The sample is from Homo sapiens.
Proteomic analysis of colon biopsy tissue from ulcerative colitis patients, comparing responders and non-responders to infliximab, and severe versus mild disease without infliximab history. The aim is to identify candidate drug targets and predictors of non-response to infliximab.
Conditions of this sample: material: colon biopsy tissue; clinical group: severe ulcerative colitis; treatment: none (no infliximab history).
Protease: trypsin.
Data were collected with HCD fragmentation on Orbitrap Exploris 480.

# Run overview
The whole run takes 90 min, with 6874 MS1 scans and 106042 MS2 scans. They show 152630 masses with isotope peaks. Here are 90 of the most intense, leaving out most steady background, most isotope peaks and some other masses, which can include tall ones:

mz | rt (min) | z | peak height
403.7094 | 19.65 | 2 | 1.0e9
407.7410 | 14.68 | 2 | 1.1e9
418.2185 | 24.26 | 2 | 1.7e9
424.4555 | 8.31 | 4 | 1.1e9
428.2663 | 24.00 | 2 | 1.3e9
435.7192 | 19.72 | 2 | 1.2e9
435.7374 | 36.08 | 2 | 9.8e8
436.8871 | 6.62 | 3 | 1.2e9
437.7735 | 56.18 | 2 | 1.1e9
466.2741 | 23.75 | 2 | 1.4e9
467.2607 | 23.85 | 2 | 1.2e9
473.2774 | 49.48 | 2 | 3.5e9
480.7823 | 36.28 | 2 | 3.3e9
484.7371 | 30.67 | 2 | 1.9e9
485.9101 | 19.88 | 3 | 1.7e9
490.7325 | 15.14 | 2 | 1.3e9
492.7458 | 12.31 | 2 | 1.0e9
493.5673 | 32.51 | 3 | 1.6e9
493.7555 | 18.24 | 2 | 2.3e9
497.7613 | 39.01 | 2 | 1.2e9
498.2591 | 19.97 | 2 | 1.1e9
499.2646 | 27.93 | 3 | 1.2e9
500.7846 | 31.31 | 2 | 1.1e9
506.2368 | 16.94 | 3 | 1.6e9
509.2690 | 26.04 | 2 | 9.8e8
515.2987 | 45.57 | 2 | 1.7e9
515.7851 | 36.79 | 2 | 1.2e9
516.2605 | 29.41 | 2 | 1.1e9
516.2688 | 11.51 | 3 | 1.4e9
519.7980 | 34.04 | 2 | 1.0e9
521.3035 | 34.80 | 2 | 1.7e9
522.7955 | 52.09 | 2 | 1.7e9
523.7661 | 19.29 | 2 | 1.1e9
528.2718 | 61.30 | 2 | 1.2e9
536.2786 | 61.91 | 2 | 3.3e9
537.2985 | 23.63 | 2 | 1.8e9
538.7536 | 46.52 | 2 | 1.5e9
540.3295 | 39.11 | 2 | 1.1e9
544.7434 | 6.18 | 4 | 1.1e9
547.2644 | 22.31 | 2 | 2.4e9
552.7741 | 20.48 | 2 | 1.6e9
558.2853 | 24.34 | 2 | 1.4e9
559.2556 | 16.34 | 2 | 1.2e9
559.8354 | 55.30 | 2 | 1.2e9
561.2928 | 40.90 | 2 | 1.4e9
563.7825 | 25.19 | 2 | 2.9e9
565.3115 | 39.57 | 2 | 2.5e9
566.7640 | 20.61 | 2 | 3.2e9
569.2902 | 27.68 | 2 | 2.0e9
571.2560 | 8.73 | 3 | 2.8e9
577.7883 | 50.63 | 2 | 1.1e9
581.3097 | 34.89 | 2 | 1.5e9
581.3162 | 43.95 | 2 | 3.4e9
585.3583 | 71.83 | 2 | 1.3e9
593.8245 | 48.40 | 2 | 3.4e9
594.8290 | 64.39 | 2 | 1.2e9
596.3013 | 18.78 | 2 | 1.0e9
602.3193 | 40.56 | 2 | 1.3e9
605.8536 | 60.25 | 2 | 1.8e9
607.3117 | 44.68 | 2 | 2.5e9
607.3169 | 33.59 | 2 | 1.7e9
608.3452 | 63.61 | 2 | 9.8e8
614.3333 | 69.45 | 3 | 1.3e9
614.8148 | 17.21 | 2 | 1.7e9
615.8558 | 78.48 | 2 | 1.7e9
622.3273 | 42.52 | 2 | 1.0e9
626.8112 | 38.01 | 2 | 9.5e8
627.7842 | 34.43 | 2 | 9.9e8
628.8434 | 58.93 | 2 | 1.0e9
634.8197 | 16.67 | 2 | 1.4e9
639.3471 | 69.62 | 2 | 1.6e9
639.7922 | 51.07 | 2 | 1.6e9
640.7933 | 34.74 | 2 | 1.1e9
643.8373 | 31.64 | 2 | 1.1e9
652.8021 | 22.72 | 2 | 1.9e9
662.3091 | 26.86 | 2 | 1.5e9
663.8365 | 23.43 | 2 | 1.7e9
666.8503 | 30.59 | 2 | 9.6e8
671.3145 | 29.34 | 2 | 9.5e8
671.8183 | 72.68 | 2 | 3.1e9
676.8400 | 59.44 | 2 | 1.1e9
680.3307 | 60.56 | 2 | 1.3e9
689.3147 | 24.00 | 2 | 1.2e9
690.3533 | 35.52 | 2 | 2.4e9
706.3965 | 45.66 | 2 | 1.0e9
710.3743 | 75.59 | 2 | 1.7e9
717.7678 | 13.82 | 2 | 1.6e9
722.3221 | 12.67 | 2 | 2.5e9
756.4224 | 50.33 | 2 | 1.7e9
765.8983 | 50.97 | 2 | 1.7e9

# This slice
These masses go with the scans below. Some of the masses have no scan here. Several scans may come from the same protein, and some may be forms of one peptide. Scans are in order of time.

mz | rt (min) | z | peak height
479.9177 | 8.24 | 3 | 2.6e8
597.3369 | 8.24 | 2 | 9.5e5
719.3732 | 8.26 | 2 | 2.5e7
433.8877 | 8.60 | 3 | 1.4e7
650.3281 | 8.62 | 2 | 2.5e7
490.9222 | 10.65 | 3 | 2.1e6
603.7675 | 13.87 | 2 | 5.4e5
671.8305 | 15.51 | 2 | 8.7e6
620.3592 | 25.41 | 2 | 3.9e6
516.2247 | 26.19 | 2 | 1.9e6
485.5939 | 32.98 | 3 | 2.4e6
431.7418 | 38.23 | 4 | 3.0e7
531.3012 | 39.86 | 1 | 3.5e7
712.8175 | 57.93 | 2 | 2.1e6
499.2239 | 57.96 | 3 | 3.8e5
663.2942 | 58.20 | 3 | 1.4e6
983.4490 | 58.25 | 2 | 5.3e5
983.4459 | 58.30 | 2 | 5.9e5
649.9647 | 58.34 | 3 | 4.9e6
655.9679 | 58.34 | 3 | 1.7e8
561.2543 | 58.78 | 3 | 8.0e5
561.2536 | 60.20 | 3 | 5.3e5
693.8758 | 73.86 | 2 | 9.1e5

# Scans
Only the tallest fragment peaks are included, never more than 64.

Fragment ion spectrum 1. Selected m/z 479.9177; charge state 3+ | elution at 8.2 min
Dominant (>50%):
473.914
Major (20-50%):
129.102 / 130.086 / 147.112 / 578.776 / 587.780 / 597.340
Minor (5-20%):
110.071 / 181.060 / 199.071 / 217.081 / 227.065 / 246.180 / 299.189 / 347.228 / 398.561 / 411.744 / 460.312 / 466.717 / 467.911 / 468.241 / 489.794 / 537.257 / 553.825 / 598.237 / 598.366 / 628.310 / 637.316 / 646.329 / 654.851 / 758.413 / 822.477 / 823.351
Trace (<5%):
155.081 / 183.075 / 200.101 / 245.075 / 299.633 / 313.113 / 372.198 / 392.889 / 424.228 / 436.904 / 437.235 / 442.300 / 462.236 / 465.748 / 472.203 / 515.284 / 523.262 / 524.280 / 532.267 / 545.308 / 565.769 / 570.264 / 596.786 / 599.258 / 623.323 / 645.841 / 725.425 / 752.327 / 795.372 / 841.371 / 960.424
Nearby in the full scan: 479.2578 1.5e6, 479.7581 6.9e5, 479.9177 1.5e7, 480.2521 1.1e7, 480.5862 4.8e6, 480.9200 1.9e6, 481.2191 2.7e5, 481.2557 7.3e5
Candidates, best first:
* EDSQRPGAHLTVK - very high
Ion assignments: y1 = 147.112; y2 = 246.180; y3 = 347.228; y4 = 460.312; y5^2+ = 299.189; y7 = 725.425; y8 = 822.477; y8^2+ = 411.744; y9^2+ = 489.794; y10^2+ = 553.825; y11^2+ = 597.340; y11^3+ = 398.561; y12^2+ = 654.851; y12^3+ = 436.904; b2 = 245.075; b8 = 841.371; b11^2+ = 596.786; y1-H2O = 129.102; y1-NH3 = 130.086; y4-H2O = 442.300; y10-NH3^2+ = 545.308; y12-H2O^2+ = 645.841; b2-H2O = 227.065; b5-H2O^2+ = 299.633; b7-H2O = 752.327; b9-H2O = 960.424; b10-H2O^2+ = 537.257; b11-H2O^2+ = 587.780; b12-H2O^2+ = 637.316; a2 = 217.081; p-H2O^3+ = 473.914; internal-PG = 155.081; internal-SQR = 372.198; imm(H) = 110.071; y12^3+ M+1 = 437.235

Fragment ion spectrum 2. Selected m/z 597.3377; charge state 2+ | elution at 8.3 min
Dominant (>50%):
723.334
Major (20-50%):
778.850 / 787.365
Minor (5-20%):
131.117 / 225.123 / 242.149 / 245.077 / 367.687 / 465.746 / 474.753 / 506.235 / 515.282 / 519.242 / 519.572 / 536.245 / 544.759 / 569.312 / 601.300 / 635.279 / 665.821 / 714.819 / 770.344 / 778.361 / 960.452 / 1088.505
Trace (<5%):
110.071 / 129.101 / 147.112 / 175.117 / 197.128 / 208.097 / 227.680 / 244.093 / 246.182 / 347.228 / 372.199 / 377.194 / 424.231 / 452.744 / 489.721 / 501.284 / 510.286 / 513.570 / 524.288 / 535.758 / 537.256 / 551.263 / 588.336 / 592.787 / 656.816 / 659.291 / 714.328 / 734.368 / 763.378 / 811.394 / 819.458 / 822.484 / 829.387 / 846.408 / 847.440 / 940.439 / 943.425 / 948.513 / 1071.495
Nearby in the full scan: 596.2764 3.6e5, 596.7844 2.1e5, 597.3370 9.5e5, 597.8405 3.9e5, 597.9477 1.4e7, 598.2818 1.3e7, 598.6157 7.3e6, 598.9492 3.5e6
Relative to scan 1, the neutral mass is about 244.07 Da lighter. The two peak together, so the shorter may have broken off the longer in the ion source. Shared peaks include that scan's y1, y2, y3 and y8. Moved by the same mass, divided by the ion's charge: scan 1's b11^2+ to 474.753 (b9^2+ here).
Candidates, best first:
* SQRPGAHLTVK - very high
Ion assignments: y1 = 147.112; y2 = 246.182; y3 = 347.228; y8 = 822.484; b3 = 372.199; b7 = 734.368; b7^2+ = 367.687; b8^2+ = 424.231; b9 = 948.513; b9^2+ = 474.753; b10^2+ = 524.288; y1-H2O = 129.101; b9-H2O^2+ = 465.746; b10-H2O^2+ = 515.282; p-H2O^2+ = 588.336; imm(H) = 110.071

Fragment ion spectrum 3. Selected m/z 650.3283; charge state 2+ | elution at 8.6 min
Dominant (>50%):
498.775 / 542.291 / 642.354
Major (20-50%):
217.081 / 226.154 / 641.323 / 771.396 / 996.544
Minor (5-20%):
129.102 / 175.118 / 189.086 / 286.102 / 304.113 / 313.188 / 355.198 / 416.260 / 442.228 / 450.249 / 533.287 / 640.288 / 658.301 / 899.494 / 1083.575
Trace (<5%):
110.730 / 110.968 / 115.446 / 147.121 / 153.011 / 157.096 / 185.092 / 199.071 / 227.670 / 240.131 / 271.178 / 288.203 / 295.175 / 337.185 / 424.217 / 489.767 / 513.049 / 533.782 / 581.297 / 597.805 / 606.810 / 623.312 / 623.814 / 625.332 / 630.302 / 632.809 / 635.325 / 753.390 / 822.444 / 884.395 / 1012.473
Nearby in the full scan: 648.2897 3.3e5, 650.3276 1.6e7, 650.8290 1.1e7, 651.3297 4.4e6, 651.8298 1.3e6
Candidates, best first:
* SESPKEPEQLR - very high
Ion assignments: y1 = 175.118; y2 = 288.203; y3 = 416.260; y5 = 642.354; y6 = 771.396; y7 = 899.494; y7^2+ = 450.249; y8 = 996.544; y8^2+ = 498.775; y9 = 1083.575; y9^2+ = 542.291; y10^2+ = 606.810; b2 = 217.081; b3 = 304.113; b6 = 658.301; b8 = 884.395; y2-NH3 = 271.178; y5-NH3 = 625.332; y6-H2O = 753.390; y8-H2O^2+ = 489.767; y9-H2O^2+ = 533.287; y9-NH3^2+ = 533.782; y10-H2O^2+ = 597.805; b2-H2O = 199.071; b3-H2O = 286.102; b6-H2O = 640.288; a2 = 189.086; a6 = 630.302; p-H2O^2+ = 641.323; internal-SP-CO = 157.096; internal-SP = 185.092; internal-PK = 226.154; internal-SPK-H2O = 295.175; internal-SPK = 313.188; internal-PKE-H2O = 337.185; internal-PKE = 355.198; internal-ESPK = 442.228

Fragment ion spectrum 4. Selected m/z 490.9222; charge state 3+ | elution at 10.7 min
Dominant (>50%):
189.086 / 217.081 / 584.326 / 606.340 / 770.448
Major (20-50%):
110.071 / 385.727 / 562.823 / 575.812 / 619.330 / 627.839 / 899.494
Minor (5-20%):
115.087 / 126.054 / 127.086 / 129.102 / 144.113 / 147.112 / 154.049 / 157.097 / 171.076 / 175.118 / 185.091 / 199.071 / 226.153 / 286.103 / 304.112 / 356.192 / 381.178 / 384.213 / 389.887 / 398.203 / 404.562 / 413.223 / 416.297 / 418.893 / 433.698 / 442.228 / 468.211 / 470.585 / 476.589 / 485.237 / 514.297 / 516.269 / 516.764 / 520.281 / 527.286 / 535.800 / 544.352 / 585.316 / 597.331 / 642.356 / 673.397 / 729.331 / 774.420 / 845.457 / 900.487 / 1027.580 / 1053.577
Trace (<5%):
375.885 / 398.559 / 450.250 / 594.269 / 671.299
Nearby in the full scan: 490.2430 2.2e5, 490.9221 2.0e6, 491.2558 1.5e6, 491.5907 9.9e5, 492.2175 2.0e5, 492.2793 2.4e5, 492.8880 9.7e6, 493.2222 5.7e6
Against scan 3, this peptide measures about 171.10 Da heavier. Shared peaks include scan 3's b2 and b3. Shifted by that mass, divided by the ion's charge: that scan's y7^2+ to 535.800 (y8^2+ here), y8^2+ to 584.326 (y9^2+ here), y9^2+ to 627.839 (y10^2+ here).
Candidates, best first:
* SESPK[Carbamyl]EPEQLRK - moderate
Ion assignments: y1 = 147.112; y3 = 416.297; y4 = 544.352; y5 = 673.397; y6 = 770.448; y6^2+ = 385.727; y7 = 899.494; y7^2+ = 450.250; y8^2+ = 535.800; y9^2+ = 584.326; y9^3+ = 389.887; y10^2+ = 627.839; y10^3+ = 418.893; b2 = 217.081; b3 = 304.112; y1-H2O = 129.102; y8-NH3^2+ = 527.286; y9-NH3^2+ = 575.812; y10-NH3^2+ = 619.330; b2-H2O = 199.071; b3-H2O = 286.103; a2 = 189.086; internal-SP-CO = 157.097; internal-SP = 185.091; internal-SPK[Carbamyl] = 356.192; internal-PK[Carbamyl]E = 398.203; internal-ESPK[Carbamyl] = 485.237

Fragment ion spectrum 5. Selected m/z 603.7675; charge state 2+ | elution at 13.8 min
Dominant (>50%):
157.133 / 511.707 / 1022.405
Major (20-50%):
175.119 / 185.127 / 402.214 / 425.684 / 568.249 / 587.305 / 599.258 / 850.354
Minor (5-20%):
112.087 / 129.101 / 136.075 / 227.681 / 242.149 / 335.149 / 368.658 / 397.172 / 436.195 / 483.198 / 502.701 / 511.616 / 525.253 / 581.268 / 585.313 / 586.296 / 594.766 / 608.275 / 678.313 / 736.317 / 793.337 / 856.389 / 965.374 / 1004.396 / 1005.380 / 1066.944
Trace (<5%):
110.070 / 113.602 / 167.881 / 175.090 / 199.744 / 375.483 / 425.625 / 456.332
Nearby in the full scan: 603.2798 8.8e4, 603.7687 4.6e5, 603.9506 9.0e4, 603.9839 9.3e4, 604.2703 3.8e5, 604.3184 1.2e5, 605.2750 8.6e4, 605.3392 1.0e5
Candidates, best first:
* ALGDGGHYTC[Carbamidomethyl]R - very high
Ion assignments: y1 = 175.119; y2 = 335.149; y3 = 436.195; y4 = 599.258; y5 = 736.317; y5^2+ = 368.658; y6 = 793.337; y6^2+ = 397.172; y7 = 850.354; y7^2+ = 425.684; y8^2+ = 483.198; y9 = 1022.405; y9^2+ = 511.707; y10^2+ = 568.249; b2 = 185.127; b3 = 242.149; b7 = 608.275; y9-H2O = 1004.396; y9-NH3 = 1005.380; y9-H2O^2+ = 502.701; a2 = 157.133; p-H2O^2+ = 594.766; imm(H) = 110.070; imm(R-NH3) = 112.087; imm(Y) = 136.075

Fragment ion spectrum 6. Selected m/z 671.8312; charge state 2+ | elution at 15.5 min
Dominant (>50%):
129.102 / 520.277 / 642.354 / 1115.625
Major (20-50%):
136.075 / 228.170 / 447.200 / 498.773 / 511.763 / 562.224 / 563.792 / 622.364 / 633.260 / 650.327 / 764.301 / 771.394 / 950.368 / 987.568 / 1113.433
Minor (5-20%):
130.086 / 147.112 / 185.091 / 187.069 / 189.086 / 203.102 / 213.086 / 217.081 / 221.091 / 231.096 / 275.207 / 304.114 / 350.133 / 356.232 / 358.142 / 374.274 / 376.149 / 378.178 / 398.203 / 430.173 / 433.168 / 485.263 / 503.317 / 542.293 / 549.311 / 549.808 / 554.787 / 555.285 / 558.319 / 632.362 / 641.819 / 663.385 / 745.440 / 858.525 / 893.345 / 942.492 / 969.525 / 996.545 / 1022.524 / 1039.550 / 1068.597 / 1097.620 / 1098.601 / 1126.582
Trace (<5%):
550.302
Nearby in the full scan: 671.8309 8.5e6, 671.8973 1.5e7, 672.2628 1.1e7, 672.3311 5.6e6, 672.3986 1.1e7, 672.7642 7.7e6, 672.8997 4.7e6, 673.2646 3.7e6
Compared with scan 3, this peptide measures about 43.01 Da heavier. Recurring here: scan 3's b2, b3, y5 and y6. Shifted by that mass, divided by the ion's charge: that scan's y7 to 942.492, y8 to 1039.550, y8^2+ to 520.277, y9 to 1126.582, y9^2+ to 563.792.
Candidates, best first:
* SESPK[Carbamyl]EPEQLR - high
Ion assignments: y5 = 642.354; y6 = 771.394; y7 = 942.492; y8 = 1039.550; y8^2+ = 520.277; y9 = 1126.582; y9^2+ = 563.792; b2 = 217.081; b3 = 304.114; y8-NH3 = 1022.524; y8-NH3^2+ = 511.763; y9-H2O^2+ = 554.787; y9-NH3^2+ = 555.285; a2 = 189.086; internal-PK[Carbamyl]E = 398.203

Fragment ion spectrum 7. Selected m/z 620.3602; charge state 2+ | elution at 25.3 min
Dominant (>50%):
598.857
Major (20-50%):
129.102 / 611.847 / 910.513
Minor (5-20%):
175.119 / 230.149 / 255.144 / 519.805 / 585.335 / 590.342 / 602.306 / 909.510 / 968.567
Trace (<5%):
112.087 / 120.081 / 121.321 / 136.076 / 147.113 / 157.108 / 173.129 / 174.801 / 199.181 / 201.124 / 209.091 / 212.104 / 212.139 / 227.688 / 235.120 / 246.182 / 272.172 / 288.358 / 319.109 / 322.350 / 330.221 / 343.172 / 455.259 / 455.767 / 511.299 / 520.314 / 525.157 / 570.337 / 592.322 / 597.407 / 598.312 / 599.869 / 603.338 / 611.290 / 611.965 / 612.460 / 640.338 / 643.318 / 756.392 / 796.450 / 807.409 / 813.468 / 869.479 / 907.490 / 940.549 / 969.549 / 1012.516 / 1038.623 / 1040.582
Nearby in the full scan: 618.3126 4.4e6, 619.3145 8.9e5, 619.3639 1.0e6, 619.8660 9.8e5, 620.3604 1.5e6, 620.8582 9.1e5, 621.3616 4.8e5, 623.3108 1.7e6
Candidates, best first:
* RGEK[Carbamyl]ELLVPR - moderate
Ion assignments: y1 = 175.119; y2 = 272.172; y5 = 597.407; b3 = 343.172; b5 = 643.318; b6 = 756.392; b7 = 869.479; b8 = 968.567; y1-H2O = 157.108; y2-NH3 = 255.144; p-NH3^2+ = 611.847; imm(R-NH3) = 112.087

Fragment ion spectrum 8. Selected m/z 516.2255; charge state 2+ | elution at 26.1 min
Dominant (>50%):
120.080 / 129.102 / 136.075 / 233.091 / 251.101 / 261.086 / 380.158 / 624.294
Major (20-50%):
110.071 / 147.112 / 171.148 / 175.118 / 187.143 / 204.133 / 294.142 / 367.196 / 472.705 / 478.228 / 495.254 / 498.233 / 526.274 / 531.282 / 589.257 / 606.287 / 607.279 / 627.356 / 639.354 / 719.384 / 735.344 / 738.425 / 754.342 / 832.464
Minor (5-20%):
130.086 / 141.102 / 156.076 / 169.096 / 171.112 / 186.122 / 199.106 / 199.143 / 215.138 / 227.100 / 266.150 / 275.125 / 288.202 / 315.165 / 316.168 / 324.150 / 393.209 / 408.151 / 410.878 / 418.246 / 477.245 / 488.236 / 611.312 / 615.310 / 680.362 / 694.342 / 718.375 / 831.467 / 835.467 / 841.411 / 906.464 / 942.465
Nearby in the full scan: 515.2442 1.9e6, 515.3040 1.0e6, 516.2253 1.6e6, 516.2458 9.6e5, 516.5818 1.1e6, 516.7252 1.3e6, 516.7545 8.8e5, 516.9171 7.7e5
Candidates, best first:
* D[Dehydrated]YFEQYGK - high
Ion assignments: y1 = 147.112; y2 = 204.133; y3 = 367.196; y4 = 495.254; y5 = 624.294; b2 = 261.086; b3 = 408.151; y1-H2O = 129.102; y1-NH3 = 130.086; y2-H2O = 186.122; y4-H2O = 477.245; y4-NH3 = 478.228; y5-H2O = 606.287; y6-NH3 = 754.342; a2 = 233.091; a3 = 380.158; imm(F) = 120.080; imm(Y) = 136.075

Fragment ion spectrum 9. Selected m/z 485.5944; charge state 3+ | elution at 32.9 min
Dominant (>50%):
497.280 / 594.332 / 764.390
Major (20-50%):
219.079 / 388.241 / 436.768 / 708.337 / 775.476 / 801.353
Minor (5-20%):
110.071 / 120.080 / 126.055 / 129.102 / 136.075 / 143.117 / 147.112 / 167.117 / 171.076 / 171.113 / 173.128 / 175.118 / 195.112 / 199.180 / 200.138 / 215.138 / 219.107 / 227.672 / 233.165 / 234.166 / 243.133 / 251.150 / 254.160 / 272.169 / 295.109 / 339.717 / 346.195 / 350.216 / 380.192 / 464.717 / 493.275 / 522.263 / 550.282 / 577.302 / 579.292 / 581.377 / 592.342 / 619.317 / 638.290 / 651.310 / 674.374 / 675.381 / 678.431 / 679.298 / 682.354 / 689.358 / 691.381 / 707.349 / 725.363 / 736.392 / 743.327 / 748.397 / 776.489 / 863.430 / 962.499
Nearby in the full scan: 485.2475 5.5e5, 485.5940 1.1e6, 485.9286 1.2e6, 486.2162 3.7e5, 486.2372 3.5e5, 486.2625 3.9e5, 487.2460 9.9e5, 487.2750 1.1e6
Candidates, best first:
* LELHVDGPPPRPQ - very high
Ion assignments: y4 = 497.280; y5 = 594.332; y6 = 691.381; y6^2+ = 346.195; y8 = 863.430; y9 = 962.499; y10^2+ = 550.282; b2 = 243.133; b4 = 493.275; b5 = 592.342; b7 = 764.390; y5-NH3 = 577.302; b6-H2O = 689.358; a2 = 215.138; a7 = 736.392; internal-LHV = 350.216; internal-ELH = 380.192; imm(H) = 110.071

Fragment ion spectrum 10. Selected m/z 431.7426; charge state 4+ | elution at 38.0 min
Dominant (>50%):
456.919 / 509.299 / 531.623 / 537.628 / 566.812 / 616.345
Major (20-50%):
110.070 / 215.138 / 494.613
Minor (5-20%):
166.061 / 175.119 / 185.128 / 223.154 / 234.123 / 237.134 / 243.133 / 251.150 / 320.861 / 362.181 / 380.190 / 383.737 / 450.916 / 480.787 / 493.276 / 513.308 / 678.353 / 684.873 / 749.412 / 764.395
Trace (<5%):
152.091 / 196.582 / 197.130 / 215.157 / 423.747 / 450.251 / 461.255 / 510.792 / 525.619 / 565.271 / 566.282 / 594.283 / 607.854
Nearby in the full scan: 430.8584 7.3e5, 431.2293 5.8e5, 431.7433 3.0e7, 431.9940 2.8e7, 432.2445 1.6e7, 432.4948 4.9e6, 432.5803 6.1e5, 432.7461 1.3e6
Against scan 9, the neutral mass is about 269.18 Da heavier. Recurring here: scan 9's b2, b4 and b7. Moved by the same mass, divided by the ion's charge: scan 9's y6^2+ to 480.787 (y8^2+ here), y10^2+ to 684.873 (y12^2+ here).
Candidates, best first:
* LELHVDGPPPRPQLR - very high
Ion assignments: y1 = 175.119; y4 = 513.308; y6^2+ = 383.737; y8^2+ = 480.787; y8^3+ = 320.861; y9^2+ = 509.299; y10^2+ = 566.812; y11^2+ = 616.345; y12^2+ = 684.873; y12^3+ = 456.919; y13^3+ = 494.613; y14^3+ = 537.628; b2 = 243.133; b4 = 493.276; b7 = 764.395; y7-NH3^2+ = 423.747; a2 = 215.138; internal-LH-CO = 223.154; internal-HV = 237.134; internal-LH = 251.150; internal-ELH-H2O = 362.181; internal-ELH = 380.190; imm(H) = 110.070

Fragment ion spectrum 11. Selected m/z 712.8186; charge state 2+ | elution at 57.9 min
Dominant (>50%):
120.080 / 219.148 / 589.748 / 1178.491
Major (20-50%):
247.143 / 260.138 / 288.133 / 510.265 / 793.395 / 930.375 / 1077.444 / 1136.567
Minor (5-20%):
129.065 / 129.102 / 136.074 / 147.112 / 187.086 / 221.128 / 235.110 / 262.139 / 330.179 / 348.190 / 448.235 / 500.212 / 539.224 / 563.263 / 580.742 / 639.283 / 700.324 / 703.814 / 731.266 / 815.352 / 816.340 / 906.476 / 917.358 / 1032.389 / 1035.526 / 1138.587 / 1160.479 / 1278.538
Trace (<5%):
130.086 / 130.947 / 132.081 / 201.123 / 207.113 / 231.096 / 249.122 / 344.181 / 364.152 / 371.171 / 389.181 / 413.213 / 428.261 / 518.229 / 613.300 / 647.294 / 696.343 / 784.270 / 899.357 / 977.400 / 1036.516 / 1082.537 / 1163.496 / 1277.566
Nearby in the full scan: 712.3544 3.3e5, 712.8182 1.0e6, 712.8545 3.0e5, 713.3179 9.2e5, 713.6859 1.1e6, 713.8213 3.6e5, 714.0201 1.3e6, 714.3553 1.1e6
Candidates, best first:
* FVTFDDHDSVDK - very high
Ion assignments: y1 = 147.112; y2 = 262.139; y4 = 448.235; y5 = 563.263; y6 = 700.324; y7 = 815.352; y8 = 930.375; y9 = 1077.444; y9^2+ = 539.224; y10 = 1178.491; y10^2+ = 589.748; y11 = 1277.566; y11^2+ = 639.283; b2 = 247.143; b3 = 348.190; b8 = 977.400; b10 = 1163.496; y1-H2O = 129.102; y1-NH3 = 130.086; y3-NH3 = 344.181; y10-H2O = 1160.479; y10-H2O^2+ = 580.742; b3-H2O = 330.179; a2 = 219.148; p-H2O^2+ = 703.814; internal-VT = 201.123; internal-TF-CO = 221.128; internal-TF = 249.122; imm(F) = 120.080

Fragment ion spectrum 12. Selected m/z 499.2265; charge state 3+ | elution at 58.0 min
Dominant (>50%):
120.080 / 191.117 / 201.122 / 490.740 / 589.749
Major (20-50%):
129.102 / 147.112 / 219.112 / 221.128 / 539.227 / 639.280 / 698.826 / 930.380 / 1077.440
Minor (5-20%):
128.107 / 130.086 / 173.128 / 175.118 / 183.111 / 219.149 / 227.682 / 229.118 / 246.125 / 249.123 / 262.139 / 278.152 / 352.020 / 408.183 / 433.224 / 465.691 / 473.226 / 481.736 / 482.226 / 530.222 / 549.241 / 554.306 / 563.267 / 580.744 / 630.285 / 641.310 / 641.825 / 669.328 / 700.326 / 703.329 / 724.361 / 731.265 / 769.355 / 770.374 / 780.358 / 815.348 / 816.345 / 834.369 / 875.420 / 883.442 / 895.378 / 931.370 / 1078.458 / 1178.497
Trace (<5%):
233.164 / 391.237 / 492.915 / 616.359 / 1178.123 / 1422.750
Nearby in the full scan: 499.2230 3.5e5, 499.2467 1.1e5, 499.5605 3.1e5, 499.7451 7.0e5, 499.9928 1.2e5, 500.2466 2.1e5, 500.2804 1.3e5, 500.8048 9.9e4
Compared with scan 11, this peptide measures about 71.04 Da heavier. Shared peaks include scan 11's y6, y7, y8, y9, y9^2+, y10, y10^2+ and y11^2+.
Candidates, best first:
* AFVTFDDHDSVDK - very high
Ion assignments: y1 = 147.112; y2 = 262.139; y5 = 563.267; y6 = 700.326; y7 = 815.348; y7^2+ = 408.183; y8 = 930.380; y8^2+ = 465.691; y9 = 1077.440; y9^2+ = 539.227; y10 = 1178.497; y10^2+ = 589.749; y11^2+ = 639.280; b2 = 219.112; y1-H2O = 129.102; y1-NH3 = 130.086; y9-H2O^2+ = 530.222; y10-H2O^2+ = 580.744; y11-H2O^2+ = 630.285; a2 = 191.117; internal-VT-CO = 173.128; internal-VT-H2O = 183.111; internal-VT = 201.122; internal-TF-CO = 221.128; internal-TF = 249.123; imm(F) = 120.080; y7 M+1 = 816.345

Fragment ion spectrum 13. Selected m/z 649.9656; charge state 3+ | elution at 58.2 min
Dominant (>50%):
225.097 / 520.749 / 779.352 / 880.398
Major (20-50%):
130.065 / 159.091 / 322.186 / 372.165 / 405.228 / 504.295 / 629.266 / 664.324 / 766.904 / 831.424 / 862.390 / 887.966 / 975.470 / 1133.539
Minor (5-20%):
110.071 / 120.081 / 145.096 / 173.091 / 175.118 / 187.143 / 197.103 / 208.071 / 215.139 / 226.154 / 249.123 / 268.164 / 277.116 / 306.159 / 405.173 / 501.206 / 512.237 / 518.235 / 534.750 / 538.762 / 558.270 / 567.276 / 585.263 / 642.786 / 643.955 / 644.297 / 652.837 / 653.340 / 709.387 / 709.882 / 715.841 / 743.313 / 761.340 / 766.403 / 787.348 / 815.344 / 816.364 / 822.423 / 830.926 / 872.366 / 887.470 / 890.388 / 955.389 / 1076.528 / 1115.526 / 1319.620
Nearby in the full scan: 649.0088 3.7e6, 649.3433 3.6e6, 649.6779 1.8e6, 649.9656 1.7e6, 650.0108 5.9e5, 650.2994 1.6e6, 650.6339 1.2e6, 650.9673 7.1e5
Candidates, best first:
* SHFEQWGT[Dehydrated]LTDC[Carbamidomethyl]VVMR - low
* SHFEQWGTLT[Dehydrated]DC[Carbamidomethyl]VVMR - very low
Positional isomers that this scan does not fully resolve.
Ion assignments under the best match: y1 = 175.118; y2 = 306.159; y3 = 405.228; y4 = 504.295; y5 = 664.324; y6 = 779.352; y7 = 880.398; y9 = 1076.528; y9^2+ = 538.762; y10 = 1133.539; y10^2+ = 567.276; y11 = 1319.620; y14^2+ = 862.390; b2 = 225.097; b3 = 372.165; b4 = 501.206; b5 = 629.266; b6 = 815.344; b7 = 872.366; b9^2+ = 534.750; b11^2+ = 642.786; y6-H2O = 761.340; y8-H2O = 975.470; y10-H2O = 1115.526; y10-H2O^2+ = 558.270; a2 = 197.103; a6 = 787.348; p-H2O^3+ = 643.955; internal-LT-CO = 187.143; internal-LT = 215.139; internal-FE-CO = 249.123; internal-FE = 277.116; internal-FEQ = 405.173; imm(H) = 110.071; imm(F) = 120.081; imm(W) = 159.091

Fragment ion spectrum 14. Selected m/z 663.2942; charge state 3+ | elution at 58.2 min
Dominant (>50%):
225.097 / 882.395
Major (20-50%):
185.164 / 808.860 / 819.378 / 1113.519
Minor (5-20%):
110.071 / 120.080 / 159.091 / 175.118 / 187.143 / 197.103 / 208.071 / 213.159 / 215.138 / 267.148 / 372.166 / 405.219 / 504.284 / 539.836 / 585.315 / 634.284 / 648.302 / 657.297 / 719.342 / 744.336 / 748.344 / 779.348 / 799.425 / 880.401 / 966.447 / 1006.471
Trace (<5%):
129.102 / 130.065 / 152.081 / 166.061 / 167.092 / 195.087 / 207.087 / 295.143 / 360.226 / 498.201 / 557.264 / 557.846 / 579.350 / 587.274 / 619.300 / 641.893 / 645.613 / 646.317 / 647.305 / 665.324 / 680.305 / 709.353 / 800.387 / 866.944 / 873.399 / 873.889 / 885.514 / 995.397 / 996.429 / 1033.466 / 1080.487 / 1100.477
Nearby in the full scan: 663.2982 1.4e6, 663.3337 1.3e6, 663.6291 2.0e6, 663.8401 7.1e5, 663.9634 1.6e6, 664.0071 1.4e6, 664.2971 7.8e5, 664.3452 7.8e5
Candidates, best first: none found

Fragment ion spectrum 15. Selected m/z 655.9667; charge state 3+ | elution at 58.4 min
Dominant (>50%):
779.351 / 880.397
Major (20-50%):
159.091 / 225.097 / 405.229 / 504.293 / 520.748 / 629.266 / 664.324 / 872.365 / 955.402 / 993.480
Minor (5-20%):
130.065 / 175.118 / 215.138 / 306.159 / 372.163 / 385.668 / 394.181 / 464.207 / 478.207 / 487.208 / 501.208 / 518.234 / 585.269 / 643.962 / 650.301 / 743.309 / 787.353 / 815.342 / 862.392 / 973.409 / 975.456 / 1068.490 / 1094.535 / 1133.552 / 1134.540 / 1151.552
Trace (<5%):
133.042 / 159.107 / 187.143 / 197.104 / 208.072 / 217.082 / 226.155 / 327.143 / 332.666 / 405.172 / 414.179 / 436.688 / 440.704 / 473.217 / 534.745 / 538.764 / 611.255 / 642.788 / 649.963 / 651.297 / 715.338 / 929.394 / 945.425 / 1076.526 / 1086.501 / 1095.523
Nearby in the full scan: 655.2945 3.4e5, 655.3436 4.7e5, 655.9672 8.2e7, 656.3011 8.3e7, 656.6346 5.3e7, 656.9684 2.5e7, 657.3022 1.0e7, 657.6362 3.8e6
Candidates, best first:
* SHFEQWGTLTDC[Carbamidomethyl]VVMR - very high
Ion assignments: y1 = 175.118; y2 = 306.159; y3 = 405.229; y4 = 504.293; y5 = 664.324; y5^2+ = 332.666; y6 = 779.351; y7 = 880.397; y7^2+ = 440.704; y8 = 993.480; y9 = 1094.535; y10 = 1151.552; b2 = 225.097; b3 = 372.163; b4 = 501.208; b5 = 629.266; b6 = 815.342; b7 = 872.365; b7^2+ = 436.688; b8 = 973.409; b8^2+ = 487.208; b9 = 1086.501; y7-H2O = 862.392; y9-H2O = 1076.526; y9-H2O^2+ = 538.764; y10-H2O = 1133.552; b5-H2O = 611.255; b8-H2O = 955.402; b8-H2O^2+ = 478.207; b9-H2O = 1068.490; b9-H2O^2+ = 534.745; b10-H2O^2+ = 585.269; b11-H2O^2+ = 642.788; a2 = 197.104; a6 = 787.353; p-H2O^3+ = 649.963; internal-TL-CO = 187.143; internal-TL = 215.138; internal-TD = 217.082; internal-HFE = 414.179; imm(C(cam)) = 133.042; imm(W) = 159.091; p-H2O^3+ M+1 = 650.301

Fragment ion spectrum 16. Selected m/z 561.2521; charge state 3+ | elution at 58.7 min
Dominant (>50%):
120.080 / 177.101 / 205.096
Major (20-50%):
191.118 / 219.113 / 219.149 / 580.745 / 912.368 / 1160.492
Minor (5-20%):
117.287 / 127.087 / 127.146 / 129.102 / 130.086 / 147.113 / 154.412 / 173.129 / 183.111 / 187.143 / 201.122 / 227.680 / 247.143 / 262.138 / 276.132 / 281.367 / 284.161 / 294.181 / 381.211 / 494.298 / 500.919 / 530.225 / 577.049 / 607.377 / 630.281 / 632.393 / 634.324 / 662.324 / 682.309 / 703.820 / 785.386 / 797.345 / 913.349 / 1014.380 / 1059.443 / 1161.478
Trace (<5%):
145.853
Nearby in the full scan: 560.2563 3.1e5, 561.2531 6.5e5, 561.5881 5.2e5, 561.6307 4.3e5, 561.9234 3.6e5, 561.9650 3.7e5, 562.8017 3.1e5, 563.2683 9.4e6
Candidates, best first:
* GFAFVTFDDHD[Dehydrated]SVDK - low
* GFAFVTFDDHDS[Dehydrated]VDK - very low
* GFAFVTFDD[Dehydrated]HDSVDK - very low
Positional isomers that this scan does not fully resolve.
Ion assignments under the best match: y1 = 147.113; y2 = 262.138; y6 = 682.309; y7 = 797.345; y8 = 912.368; y9 = 1059.443; y9^2+ = 530.225; y10 = 1160.492; y10^2+ = 580.745; y11^2+ = 630.281; y12^2+ = 703.820; b2 = 205.096; b3 = 276.132; y1-H2O = 129.102; y1-NH3 = 130.086; a2 = 177.101; internal-VT-CO = 173.129; internal-VT-H2O = 183.111; internal-FA-CO = 191.118; internal-VT = 201.122; internal-FA = 219.113; internal-FV-CO = 219.149; internal-FV = 247.143; imm(F) = 120.080

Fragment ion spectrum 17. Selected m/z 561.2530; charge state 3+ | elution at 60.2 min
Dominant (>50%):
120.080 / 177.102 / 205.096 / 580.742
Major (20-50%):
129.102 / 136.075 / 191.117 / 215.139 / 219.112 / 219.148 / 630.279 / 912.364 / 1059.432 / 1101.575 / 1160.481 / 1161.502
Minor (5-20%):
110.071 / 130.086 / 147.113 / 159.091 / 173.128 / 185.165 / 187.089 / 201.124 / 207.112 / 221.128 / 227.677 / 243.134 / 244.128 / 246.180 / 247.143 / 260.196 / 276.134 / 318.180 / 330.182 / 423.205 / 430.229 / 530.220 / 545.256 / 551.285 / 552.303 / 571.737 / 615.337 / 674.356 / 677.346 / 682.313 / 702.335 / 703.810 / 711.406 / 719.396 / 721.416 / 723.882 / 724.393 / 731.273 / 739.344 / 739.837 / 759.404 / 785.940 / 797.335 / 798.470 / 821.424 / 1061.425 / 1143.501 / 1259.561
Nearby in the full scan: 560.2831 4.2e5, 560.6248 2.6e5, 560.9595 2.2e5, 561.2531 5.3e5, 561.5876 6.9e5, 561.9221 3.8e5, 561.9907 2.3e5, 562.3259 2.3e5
Candidates, best first:
* GFAFVTFDDHDSVD[Dehydrated]K - low
* GFAFVTFDDHDS[Dehydrated]VDK - very low
Positional isomers that this scan does not fully resolve.
Ion assignments under the best match: y1 = 147.113; y2 = 244.128; y4 = 430.229; y5 = 545.256; y6 = 682.313; y7 = 797.335; y8 = 912.364; y9 = 1059.432; y9^2+ = 530.220; y10 = 1160.481; y10^2+ = 580.742; y11 = 1259.561; y11^2+ = 630.279; y12^2+ = 703.810; b2 = 205.096; b3 = 276.134; b4 = 423.205; y1-H2O = 129.102; y1-NH3 = 130.086; y10-H2O^2+ = 571.737; b2-H2O = 187.089; a2 = 177.102; internal-VT-CO = 173.128; internal-FA-CO = 191.117; internal-VT = 201.124; internal-FA = 219.112; internal-FV-CO = 219.148; internal-FV = 247.143; internal-AFV = 318.180; imm(H) = 110.071; imm(F) = 120.080

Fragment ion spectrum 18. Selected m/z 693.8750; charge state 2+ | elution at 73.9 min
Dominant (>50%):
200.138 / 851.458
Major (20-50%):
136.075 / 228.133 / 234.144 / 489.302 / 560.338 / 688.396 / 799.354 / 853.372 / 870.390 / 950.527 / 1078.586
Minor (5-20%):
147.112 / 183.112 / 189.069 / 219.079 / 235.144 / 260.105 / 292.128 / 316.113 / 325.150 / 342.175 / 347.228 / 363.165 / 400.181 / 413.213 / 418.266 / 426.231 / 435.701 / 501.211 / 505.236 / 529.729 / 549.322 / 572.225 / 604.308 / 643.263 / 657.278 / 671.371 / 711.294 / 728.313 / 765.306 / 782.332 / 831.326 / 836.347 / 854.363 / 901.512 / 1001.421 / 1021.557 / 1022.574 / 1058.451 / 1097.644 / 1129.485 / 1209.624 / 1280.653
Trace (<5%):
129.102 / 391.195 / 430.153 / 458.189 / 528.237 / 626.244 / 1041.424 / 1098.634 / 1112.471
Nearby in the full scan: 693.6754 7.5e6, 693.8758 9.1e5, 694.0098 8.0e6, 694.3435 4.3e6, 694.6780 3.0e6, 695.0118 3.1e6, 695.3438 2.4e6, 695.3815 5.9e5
Candidates, best first:
* SMAPVSWITPGLK - low
Ion assignments: y1 = 147.112; y8 = 901.512; y10^2+ = 549.322; b2 = 219.079; y1-H2O = 129.102

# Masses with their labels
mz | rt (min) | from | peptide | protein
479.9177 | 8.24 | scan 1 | EDSQRPGAHLTVK | HNRNPA1 (or a close relative)
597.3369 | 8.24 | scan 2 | SQRPGAHLTVK | HNRNPA1 (or a close relative)
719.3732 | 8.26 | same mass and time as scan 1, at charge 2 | EDSQRPGAHLTVK | HNRNPA1 (or a close relative)
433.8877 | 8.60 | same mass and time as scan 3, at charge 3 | SESPKEPEQLR | HNRNPA1 (or a close relative)
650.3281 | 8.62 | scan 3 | SESPKEPEQLR | HNRNPA1 (or a close relative)
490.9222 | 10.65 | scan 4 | SESPK[Carbamyl]EPEQLRK (uncertain) | HNRNPA1 (or a close relative), if the peptide is right
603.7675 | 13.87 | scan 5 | ALGDGGHYTC[Carbamidomethyl]R | A1BG
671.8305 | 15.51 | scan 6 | SESPK[Carbamyl]EPEQLR | HNRNPA1 (or a close relative)
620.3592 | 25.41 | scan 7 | RGEK[Carbamyl]ELLVPR (uncertain) | A1BG, if the peptide is right
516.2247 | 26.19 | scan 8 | D[Dehydrated]YFEQYGK | HNRNPA1 (or a close relative)
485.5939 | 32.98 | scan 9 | LELHVDGPPPRPQ | A1BG
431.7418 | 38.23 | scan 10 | LELHVDGPPPRPQLR | A1BG
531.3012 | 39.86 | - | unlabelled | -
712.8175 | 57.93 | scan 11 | FVTFDDHDSVDK | HNRNPA1 (or a close relative)
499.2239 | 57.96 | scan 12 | AFVTFDDHDSVDK | HNRNPA1 (or a close relative)
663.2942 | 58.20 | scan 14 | unlabelled | -
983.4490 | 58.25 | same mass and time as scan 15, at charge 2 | SHFEQWGTLTDC[Carbamidomethyl]VVMR | HNRNPA1 (or a close relative)
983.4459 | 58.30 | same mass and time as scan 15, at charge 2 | SHFEQWGTLTDC[Carbamidomethyl]VVMR | HNRNPA1 (or a close relative)
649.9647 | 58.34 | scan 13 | SHFEQWGT[Dehydrated]LTDC[Carbamidomethyl]VVMR (uncertain) | HNRNPA1 (or a close relative), if the peptide is right
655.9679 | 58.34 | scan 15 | SHFEQWGTLTDC[Carbamidomethyl]VVMR | HNRNPA1 (or a close relative)
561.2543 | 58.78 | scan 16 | GFAFVTFDDHD[Dehydrated]SVDK (only a guess) | HNRNPA1 (or a close relative), if the peptide is right
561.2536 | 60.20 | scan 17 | GFAFVTFDDHDSVD[Dehydrated]K (site uncertain) | HNRNPA1 (or a close relative)
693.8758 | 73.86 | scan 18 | SMAPVSWITPGLK (only a guess) | A1BG, if the peptide is right

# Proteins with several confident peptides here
- Scans 1, 2, 3, 6, 8, 11, 12, 15 and 17: 8 peptides of Heterogeneous nuclear ribonucleoprotein A1 (HNRNPA1, P09651). These scans cover residues 4-14, 32-47, 93-105, 123-130 and 147-161 of its 372 residues. Each could also come from a close relative. Scans 4, 13 and 16 may belong here too.
- Scans 5, 9 and 10: 3 peptides of Alpha-1B-glycoprotein (A1BG, P04217). These scans cover residues 270-280 and 392-406 of its 495 residues. Scans 7 and 18 may belong here too.